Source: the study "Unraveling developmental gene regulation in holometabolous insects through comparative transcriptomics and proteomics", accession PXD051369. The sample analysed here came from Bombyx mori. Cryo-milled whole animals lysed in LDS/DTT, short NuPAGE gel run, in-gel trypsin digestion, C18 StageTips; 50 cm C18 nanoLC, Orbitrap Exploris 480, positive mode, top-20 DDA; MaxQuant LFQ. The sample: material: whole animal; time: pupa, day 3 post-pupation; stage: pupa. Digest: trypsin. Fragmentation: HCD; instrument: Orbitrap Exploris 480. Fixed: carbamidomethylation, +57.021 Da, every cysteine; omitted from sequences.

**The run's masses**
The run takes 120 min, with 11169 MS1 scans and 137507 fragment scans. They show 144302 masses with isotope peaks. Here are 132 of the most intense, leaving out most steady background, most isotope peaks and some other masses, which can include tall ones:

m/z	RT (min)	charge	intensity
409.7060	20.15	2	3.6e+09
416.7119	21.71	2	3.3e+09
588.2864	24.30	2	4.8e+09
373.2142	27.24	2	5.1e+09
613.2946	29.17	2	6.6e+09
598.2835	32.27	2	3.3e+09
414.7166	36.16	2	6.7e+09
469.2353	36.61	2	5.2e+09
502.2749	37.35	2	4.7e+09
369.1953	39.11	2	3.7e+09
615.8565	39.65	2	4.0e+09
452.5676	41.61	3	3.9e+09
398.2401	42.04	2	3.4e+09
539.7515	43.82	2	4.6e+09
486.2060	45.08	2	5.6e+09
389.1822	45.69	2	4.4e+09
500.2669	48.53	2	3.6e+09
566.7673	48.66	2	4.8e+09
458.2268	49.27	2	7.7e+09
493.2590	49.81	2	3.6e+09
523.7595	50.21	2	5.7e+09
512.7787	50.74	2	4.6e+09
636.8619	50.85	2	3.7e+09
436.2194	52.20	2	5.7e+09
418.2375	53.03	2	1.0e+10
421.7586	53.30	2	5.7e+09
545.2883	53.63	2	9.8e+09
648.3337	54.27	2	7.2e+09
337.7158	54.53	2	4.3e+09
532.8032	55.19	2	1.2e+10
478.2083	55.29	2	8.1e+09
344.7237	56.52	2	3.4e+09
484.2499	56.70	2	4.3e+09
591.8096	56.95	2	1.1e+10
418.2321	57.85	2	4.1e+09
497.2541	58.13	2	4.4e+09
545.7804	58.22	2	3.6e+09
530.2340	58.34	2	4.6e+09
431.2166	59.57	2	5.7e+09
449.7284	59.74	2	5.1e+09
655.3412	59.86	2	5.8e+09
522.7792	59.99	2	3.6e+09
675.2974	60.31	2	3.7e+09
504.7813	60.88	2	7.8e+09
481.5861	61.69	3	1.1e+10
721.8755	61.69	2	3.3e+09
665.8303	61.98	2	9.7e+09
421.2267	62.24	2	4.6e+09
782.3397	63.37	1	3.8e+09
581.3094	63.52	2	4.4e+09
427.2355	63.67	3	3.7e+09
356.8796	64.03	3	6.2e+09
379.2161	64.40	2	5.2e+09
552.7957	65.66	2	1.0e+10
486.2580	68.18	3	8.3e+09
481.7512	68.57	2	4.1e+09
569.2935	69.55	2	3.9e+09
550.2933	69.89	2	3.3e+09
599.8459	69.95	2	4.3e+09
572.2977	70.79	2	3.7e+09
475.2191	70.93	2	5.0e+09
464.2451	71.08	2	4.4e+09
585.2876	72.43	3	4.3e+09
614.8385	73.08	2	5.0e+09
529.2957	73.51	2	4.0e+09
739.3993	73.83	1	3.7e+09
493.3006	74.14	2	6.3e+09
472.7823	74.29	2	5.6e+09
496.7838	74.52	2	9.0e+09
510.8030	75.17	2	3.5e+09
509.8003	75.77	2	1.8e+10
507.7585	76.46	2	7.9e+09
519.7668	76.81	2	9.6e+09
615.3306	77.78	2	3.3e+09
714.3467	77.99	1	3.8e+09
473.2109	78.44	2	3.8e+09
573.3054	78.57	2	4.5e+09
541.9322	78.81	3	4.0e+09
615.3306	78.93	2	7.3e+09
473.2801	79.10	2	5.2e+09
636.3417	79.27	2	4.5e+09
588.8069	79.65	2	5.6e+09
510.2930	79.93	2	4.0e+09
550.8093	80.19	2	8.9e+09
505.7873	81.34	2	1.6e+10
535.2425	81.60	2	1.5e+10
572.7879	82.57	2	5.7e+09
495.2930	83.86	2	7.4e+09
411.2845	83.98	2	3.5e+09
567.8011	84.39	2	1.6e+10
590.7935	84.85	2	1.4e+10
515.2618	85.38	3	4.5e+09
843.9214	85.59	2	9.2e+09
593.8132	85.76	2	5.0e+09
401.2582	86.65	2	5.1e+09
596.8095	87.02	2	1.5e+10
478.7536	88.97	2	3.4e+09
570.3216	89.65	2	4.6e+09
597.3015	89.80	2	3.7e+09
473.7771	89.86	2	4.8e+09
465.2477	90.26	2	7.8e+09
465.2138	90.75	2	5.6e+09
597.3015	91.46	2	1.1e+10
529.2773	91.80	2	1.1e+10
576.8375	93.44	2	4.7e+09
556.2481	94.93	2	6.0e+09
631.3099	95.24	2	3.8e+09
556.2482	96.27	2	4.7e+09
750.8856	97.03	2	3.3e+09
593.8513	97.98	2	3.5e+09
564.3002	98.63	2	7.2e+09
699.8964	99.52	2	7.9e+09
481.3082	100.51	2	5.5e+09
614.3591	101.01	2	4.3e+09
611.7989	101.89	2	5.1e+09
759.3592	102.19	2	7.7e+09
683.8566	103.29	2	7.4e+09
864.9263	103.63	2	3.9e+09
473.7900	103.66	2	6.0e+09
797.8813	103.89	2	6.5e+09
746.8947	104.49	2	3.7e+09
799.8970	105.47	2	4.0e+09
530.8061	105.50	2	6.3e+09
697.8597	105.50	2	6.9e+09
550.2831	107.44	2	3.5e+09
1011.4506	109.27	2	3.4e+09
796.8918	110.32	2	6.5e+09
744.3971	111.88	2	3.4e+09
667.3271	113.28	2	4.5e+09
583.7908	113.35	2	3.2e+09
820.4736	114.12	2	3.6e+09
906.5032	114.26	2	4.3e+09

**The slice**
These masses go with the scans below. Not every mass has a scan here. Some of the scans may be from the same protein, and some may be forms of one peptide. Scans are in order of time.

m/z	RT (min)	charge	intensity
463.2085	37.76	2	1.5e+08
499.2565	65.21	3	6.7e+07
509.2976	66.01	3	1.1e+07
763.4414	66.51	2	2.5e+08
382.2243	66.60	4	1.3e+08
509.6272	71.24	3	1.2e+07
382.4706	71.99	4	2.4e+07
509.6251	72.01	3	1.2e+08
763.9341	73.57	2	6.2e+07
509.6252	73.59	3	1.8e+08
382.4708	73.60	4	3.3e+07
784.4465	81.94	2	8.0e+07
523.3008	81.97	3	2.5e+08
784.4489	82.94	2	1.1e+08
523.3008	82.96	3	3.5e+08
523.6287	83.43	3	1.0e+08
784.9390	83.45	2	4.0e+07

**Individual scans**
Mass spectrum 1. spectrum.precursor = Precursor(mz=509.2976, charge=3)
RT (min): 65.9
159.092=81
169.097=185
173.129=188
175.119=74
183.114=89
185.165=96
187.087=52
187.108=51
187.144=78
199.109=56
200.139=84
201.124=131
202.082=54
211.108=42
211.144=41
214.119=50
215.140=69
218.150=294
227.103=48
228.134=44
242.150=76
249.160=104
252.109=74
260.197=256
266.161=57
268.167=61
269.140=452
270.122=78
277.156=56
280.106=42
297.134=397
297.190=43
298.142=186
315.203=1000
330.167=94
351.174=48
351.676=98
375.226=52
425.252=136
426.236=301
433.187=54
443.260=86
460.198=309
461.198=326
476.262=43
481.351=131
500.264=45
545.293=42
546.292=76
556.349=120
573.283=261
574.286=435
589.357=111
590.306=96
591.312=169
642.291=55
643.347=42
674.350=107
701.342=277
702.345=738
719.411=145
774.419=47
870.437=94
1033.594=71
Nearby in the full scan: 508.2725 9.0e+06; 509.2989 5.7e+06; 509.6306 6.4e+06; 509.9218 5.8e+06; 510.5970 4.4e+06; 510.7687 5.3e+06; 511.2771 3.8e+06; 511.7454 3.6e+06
Fragment ions:
200.139,a2
211.108,b2-17
228.134,b2
260.197,y2
375.226,y3
476.262,b4-17
589.357,y5
1033.594,y9
Ranking:
1. LNHKPFTVTIDIK | 90%
Source protein: Arylphorin (100862800, G9I6Y1)

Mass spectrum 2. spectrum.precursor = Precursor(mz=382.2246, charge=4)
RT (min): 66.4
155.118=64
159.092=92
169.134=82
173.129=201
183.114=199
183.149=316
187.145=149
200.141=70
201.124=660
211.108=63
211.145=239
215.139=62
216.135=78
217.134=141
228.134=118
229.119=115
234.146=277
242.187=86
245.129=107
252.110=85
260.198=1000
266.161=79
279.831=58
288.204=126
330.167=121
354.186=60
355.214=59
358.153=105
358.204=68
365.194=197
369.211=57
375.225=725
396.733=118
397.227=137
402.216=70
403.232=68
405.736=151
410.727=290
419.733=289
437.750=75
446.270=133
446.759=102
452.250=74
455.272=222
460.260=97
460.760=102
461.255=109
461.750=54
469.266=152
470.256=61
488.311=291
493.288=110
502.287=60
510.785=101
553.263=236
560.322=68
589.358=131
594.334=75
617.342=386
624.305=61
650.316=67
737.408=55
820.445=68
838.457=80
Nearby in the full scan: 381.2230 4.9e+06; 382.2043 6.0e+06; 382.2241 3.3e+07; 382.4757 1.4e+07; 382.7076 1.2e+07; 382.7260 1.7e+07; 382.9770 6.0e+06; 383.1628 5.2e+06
Same neutral mass as scan 1, at another charge and at about the same time. The peaks in common include scan 1's b2, y2, y3 and y5.
Fragment ions:
173.129,int TV-28
183.114,int TV-18
187.145,int TI-28
200.141,a2
201.124,int TV
211.108,b2-17
215.139,int TI
217.134,int PF-28
228.134,b2
229.119,int ID
242.187,y2-18
245.129,int PF
252.110,int NH
260.198,y2
266.161,int HK
330.167,int TID
365.194,b3
369.211,b6^2
375.225,y3
410.727,b7-18^2
419.733,b7^2
460.260,b8-18^2
460.760,b8-17^2
469.266,b8^2
488.311,y4
493.288,b4
510.785,b9-18^2
589.358,y5
737.408,b6
820.445,b7-18
838.457,b7
Ranking:
1. LNHKPFTVTIDIK | 99%
Source protein: Arylphorin (100862800, G9I6Y1)

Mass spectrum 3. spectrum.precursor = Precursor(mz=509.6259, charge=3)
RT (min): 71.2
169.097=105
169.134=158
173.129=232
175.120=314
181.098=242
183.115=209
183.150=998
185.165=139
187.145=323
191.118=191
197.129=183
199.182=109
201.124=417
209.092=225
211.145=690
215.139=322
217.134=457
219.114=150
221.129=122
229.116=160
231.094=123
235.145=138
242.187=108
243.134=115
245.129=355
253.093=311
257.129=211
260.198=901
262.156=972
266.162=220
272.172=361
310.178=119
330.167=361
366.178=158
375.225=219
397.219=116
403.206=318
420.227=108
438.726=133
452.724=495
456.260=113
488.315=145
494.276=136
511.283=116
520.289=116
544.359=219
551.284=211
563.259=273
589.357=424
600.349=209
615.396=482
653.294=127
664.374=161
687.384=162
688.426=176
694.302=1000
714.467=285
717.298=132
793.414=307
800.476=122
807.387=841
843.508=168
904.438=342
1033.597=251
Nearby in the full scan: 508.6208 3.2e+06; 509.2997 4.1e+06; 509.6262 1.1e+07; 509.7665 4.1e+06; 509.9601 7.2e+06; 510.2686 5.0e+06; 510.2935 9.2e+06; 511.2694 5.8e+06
Against scan 1, the neutral mass is about 0.98 Da heavier. Recurring here: scan 1's y2, y3, y5 and y9.
Fragment ions:
201.124,a2
242.187,y2-18
260.198,y2
366.178,b3
375.225,y3
420.227,b7^2
488.315,y4
494.276,b4
511.283,b9-18^2
520.289,b9^2
589.357,y5
688.426,y6
1033.597,y9
Ranking:
1. LN[Deamidated]HKPFTVTIDIK | 95%
Source protein: Arylphorin (100862800, G9I6Y1)

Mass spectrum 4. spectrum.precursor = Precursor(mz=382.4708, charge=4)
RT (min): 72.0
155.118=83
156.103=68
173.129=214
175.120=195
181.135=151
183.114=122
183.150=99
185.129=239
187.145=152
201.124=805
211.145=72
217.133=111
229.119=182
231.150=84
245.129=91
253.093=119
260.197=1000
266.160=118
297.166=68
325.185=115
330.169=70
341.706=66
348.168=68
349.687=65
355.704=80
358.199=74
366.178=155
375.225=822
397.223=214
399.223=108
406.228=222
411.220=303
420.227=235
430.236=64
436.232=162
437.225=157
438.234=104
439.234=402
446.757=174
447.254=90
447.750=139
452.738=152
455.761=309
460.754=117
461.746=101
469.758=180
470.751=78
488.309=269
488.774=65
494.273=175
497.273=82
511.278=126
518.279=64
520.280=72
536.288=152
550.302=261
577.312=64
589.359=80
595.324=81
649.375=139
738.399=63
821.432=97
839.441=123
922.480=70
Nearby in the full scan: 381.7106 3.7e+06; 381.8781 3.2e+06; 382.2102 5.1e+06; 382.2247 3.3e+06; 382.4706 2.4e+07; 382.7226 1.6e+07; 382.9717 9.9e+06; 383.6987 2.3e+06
The same neutral mass as scan 3, at another charge. Recurring here: that scan's b3, b4, b7^2, b9^2, y2, y3, y4 and y5.
Fragment ions:
201.124,a2
217.133,int PF-28
229.119,b2
245.129,int PF
253.093,int N[Deamidated]H
260.197,y2
266.160,int HK
330.169,int TID
348.168,b3-18
358.199,y3-17
366.178,b3
375.225,y3
411.220,b7-18^2
420.227,b7^2
460.754,b8-18^2
469.758,b8^2
488.309,y4
494.273,b4
511.278,b9-18^2
520.280,b9^2
589.359,y5
738.399,b6
821.432,b7-18
839.441,b7
Ranking:
1. LN[Deamidated]HKPFTVTIDIK | 95%
Source protein: Arylphorin (100862800, G9I6Y1)

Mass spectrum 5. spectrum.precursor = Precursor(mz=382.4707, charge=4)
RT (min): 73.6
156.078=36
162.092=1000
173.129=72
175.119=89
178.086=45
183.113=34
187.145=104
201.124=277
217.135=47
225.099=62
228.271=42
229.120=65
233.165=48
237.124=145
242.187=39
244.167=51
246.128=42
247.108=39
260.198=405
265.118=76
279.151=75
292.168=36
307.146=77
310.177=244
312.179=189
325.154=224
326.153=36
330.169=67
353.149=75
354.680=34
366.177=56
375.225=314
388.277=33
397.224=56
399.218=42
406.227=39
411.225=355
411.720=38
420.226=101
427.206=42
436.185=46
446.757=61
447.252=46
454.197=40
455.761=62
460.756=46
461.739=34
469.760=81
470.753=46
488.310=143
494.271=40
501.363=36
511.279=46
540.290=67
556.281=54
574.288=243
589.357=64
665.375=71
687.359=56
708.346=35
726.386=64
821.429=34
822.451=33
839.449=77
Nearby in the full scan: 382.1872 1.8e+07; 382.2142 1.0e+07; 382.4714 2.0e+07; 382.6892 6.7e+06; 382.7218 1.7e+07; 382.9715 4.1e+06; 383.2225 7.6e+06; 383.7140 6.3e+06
Same precursor as scan 4, but 2 min later. The peaks in common include scan 4's b4, b7, b7^2, b8^2, y2, y3, y4 and y5.
Fragment ions:
201.124,a2
229.120,b2
242.187,y2-18
260.198,y2
330.169,int TID
366.177,b3
375.225,y3
411.225,b7-18^2
420.226,b7^2
460.756,b8-18^2
469.760,b8^2
488.310,y4
494.271,b4
511.279,b9-18^2
589.357,y5
821.429,b7-18
839.449,b7
Ranking:
1. LN[Deamidated]HKPFTVTIDIK | 95%
Source protein: Arylphorin (100862800, G9I6Y1)

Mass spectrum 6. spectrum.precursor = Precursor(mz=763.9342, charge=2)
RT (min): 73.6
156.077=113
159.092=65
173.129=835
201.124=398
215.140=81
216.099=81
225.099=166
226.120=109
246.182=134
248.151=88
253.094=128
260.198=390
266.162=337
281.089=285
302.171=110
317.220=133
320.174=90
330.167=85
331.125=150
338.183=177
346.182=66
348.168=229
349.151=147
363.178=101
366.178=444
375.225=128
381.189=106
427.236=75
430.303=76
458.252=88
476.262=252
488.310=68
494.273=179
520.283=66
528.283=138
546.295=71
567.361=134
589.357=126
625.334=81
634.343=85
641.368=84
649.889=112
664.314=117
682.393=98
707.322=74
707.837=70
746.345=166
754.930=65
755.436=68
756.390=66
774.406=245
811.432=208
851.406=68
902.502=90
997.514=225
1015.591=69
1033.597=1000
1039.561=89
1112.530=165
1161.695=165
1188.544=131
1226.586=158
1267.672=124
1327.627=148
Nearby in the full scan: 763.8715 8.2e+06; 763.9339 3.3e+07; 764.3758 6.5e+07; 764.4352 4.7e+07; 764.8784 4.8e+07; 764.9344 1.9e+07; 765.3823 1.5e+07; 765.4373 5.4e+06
Same neutral mass as scan 5, in a different charge state and at about the same time. Shared peaks include scan 5's b3, b4, y2, y3, y4 and y5.
Fragment ions:
201.124,a2
215.140,int TI
225.099,int N[Deamidated]H-28
253.094,int N[Deamidated]H
260.198,y2
266.162,int HK
302.171,int TVT
330.167,int TID
338.183,a3
348.168,b3-18
349.151,b3-17
366.178,b3
375.225,y3
381.189,int N[Deamidated]HK
476.262,b4-18
488.310,y4
494.273,b4
520.283,b9^2
546.295,int PFTVT
589.357,y5
625.334,b11-18^2
634.343,b11^2
641.368,y11-17^2
754.930,prec-18^2
755.436,prec-18^2 iso1
1015.591,y9-18
1033.597,y9
1039.561,b9
1161.695,y10
1267.672,b11
Ranking:
1. LN[Deamidated]HKPFTVTIDIK | 95%
Source protein: Arylphorin (100862800, G9I6Y1)

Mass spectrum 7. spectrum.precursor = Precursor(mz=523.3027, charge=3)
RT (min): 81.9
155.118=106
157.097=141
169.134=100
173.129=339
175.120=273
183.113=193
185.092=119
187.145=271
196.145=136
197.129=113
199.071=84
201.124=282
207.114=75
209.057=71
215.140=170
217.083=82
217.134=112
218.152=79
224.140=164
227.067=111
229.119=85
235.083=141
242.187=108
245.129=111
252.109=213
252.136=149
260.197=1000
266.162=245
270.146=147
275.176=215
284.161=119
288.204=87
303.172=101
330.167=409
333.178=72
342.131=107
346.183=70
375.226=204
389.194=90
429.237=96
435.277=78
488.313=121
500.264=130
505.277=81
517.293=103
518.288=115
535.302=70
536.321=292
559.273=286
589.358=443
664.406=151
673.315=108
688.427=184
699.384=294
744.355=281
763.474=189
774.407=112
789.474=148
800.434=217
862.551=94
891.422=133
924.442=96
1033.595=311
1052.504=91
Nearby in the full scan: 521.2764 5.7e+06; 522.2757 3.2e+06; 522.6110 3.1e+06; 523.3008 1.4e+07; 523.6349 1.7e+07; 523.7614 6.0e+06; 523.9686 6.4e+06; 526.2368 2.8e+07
Relative to scan 1, this peptide measures about 42.02 Da heavier. The peaks in common include scan 1's y2, y3, y5 and y9. Moved by the same mass: scan 1's b2 to 270.146.
Fragment ions:
242.187,y2-18
252.136,b2-18
260.197,y2
270.146,b2
330.167,int TID
375.226,y3
389.194,b3-18
429.237,int VTID
488.313,y4
535.302,b4
589.358,y5
688.427,y6
789.474,y7
1033.595,y9
Ranking:
1. [Acetyl]-LNHKPFTVTIDIK | 75%
2. another sequence or form | 25%
Source protein: Arylphorin (100862800, G9I6Y1), if the peptide is right

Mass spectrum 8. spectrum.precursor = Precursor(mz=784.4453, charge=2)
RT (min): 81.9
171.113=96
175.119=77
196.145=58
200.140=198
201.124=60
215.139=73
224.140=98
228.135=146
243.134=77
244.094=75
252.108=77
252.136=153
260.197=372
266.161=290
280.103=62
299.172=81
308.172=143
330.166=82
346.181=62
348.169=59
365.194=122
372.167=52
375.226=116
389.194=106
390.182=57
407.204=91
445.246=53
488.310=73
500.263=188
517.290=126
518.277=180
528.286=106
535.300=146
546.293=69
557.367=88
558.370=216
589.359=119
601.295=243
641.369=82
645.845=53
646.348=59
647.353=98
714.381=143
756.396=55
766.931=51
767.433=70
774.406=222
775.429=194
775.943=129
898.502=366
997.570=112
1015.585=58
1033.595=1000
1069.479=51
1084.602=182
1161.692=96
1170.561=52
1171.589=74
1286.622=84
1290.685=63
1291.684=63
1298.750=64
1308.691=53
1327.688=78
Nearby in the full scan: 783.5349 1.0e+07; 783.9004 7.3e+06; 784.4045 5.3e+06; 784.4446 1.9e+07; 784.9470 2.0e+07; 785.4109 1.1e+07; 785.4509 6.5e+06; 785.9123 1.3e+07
Against scan 1, this peptide measures about 42.01 Da heavier. Recurring here: scan 1's y2, y3, y5 and y9.
Fragment ions:
201.124,int TV
215.139,int TI
252.108,int NH
252.136,b2-18
260.197,y2
266.161,int HK
330.166,int TID
375.226,y3
389.194,b3-18
390.182,b3-17
407.204,b3
445.246,int PFTV
488.310,y4
518.277,b4-17
535.300,b4
546.293,int PFTVT
589.359,y5
641.369,y11-17^2
645.845,b11-18^2
646.348,b11-18^2 iso1
1015.585,y9-18
1033.595,y9
1161.692,y10
1290.685,b11-18
1291.684,b11-18 iso1
1298.750,y11
1308.691,b11
Ranking:
1. [Acetyl]-LNHKPFTVTIDIK | 75%
2. another sequence or form | 25%
Source protein: Arylphorin (100862800, G9I6Y1), if the peptide is right

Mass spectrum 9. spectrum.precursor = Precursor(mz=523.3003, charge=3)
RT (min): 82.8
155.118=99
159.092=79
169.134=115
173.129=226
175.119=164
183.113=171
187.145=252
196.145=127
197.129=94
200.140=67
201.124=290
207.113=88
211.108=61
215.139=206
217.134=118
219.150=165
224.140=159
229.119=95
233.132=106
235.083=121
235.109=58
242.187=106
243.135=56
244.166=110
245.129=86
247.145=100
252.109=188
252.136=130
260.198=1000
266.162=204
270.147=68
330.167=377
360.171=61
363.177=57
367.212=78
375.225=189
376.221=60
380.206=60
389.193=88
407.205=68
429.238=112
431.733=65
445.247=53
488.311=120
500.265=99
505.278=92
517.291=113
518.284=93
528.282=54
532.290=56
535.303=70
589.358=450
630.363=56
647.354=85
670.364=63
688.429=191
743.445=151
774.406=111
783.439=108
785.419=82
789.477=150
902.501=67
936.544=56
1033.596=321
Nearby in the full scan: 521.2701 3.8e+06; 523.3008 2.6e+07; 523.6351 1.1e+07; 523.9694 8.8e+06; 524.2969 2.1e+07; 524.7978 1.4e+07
Relative to scan 1, the neutral mass is about 42.01 Da heavier. Shared peaks include scan 1's y2, y3, y5 and y9. Moved by the same mass: scan 1's b2 to 270.147.
Fragment ions:
242.187,y2-18
252.136,b2-18
260.198,y2
270.147,b2
330.167,int TID
375.225,y3
380.206,int NHK
389.193,b3-18
407.205,b3
429.238,int VTID
431.733,b7-18^2
445.247,int PFTV
488.311,y4
532.290,b9-17^2
535.303,b4
589.358,y5
688.429,y6
789.477,y7
936.544,y8
1033.596,y9
Ranking:
1. [Acetyl]-LNHKPFTVTIDIK | 80%
2. another sequence or form | 20%
Source protein: Arylphorin (100862800, G9I6Y1), if the peptide is right

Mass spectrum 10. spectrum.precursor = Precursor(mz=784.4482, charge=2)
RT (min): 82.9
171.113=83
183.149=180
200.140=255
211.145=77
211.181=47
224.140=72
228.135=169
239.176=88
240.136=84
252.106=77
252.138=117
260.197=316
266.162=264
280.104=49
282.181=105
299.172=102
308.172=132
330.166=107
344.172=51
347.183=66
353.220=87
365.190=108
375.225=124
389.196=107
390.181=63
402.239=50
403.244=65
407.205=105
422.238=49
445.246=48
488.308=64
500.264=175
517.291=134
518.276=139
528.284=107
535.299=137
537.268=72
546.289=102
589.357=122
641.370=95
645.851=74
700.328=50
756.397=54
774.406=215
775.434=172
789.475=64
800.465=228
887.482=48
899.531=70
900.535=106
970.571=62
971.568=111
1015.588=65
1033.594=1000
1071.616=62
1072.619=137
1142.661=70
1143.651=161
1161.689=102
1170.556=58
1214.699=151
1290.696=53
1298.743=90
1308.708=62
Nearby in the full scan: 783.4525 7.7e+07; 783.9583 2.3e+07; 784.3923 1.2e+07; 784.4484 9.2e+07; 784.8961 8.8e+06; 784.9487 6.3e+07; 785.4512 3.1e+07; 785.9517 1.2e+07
Relative to scan 1, the neutral mass is about 42.01 Da heavier. Recurring here: scan 1's y2, y3, y5 and y9.
Fragment ions:
252.138,b2-18
260.197,y2
266.162,int HK
330.166,int TID
375.225,y3
389.196,b3-18
390.181,b3-17
407.205,b3
445.246,int PFTV
488.308,y4
518.276,b4-17
535.299,b4
546.289,int PFTVT
589.357,y5
641.370,y11-17^2
645.851,b11-18^2
775.434,prec-18^2
789.475,y7
1015.588,y9-18
1033.594,y9
1161.689,y10
1290.696,b11-18
1298.743,y11
1308.708,b11
Ranking:
1. [Acetyl]-LNHKPFTVTIDIK | 75%
2. another sequence or form | 25%
Source protein: Arylphorin (100862800, G9I6Y1), if the peptide is right

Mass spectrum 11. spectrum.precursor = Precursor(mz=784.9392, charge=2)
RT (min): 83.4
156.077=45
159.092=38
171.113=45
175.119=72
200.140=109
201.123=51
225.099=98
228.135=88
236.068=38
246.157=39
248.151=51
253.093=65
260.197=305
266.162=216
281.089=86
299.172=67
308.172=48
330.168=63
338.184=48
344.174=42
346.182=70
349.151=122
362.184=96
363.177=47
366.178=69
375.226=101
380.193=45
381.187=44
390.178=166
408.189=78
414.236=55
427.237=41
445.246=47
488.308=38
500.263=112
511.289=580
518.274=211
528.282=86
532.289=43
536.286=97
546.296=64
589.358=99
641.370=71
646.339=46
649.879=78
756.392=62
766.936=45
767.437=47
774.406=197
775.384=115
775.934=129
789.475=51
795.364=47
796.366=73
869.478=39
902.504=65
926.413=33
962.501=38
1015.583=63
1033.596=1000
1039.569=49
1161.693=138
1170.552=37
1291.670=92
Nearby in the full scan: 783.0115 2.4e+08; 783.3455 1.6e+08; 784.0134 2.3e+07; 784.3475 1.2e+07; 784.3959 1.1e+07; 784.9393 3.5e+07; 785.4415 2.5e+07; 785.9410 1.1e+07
Compared with scan 1, the neutral mass is about 42.99 Da heavier. Recurring here: that scan's y2, y3, y5 and y9.
Fragment ions:
260.197,y2
330.168,int TID
375.226,y3
445.246,int PFTV
488.308,y4
532.289,b9-18^2
546.296,int PFTVT
589.358,y5
641.370,y11-17^2
649.879,y11^2
775.934,prec-18^2
789.475,y7
1015.583,y9-18
1033.596,y9
1161.693,y10
Ranking:
1. [Carbamyl]-LNHKPFTVTIDIK | 85%
2. another sequence or form | 15%
Source protein: Arylphorin (100862800, G9I6Y1)

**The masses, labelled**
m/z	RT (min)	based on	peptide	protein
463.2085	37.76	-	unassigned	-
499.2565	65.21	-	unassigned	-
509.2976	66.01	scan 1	LNHKPFTVTIDIK	Arylphorin (G9I6Y1)
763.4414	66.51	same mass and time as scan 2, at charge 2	LNHKPFTVTIDIK	Arylphorin (G9I6Y1)
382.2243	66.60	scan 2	LNHKPFTVTIDIK	Arylphorin (G9I6Y1)
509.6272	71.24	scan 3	LN[Deamidated]HKPFTVTIDIK	Arylphorin (G9I6Y1)
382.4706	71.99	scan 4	LN[Deamidated]HKPFTVTIDIK	Arylphorin (G9I6Y1)
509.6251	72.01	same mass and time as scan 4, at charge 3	LN[Deamidated]HKPFTVTIDIK	Arylphorin (G9I6Y1)
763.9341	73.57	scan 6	LN[Deamidated]HKPFTVTIDIK	Arylphorin (G9I6Y1)
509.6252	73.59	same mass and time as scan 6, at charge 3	LN[Deamidated]HKPFTVTIDIK	Arylphorin (G9I6Y1)
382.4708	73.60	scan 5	LN[Deamidated]HKPFTVTIDIK	Arylphorin (G9I6Y1)
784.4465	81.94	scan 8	[Acetyl]-LNHKPFTVTIDIK (uncertain)	Arylphorin (G9I6Y1), if the peptide is right
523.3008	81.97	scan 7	[Acetyl]-LNHKPFTVTIDIK (uncertain)	Arylphorin (G9I6Y1), if the peptide is right
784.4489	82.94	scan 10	[Acetyl]-LNHKPFTVTIDIK (uncertain)	Arylphorin (G9I6Y1), if the peptide is right
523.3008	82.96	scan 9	[Acetyl]-LNHKPFTVTIDIK (uncertain)	Arylphorin (G9I6Y1), if the peptide is right
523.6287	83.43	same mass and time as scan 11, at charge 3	[Carbamyl]-LNHKPFTVTIDIK	Arylphorin (G9I6Y1)
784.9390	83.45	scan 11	[Carbamyl]-LNHKPFTVTIDIK	Arylphorin (G9I6Y1)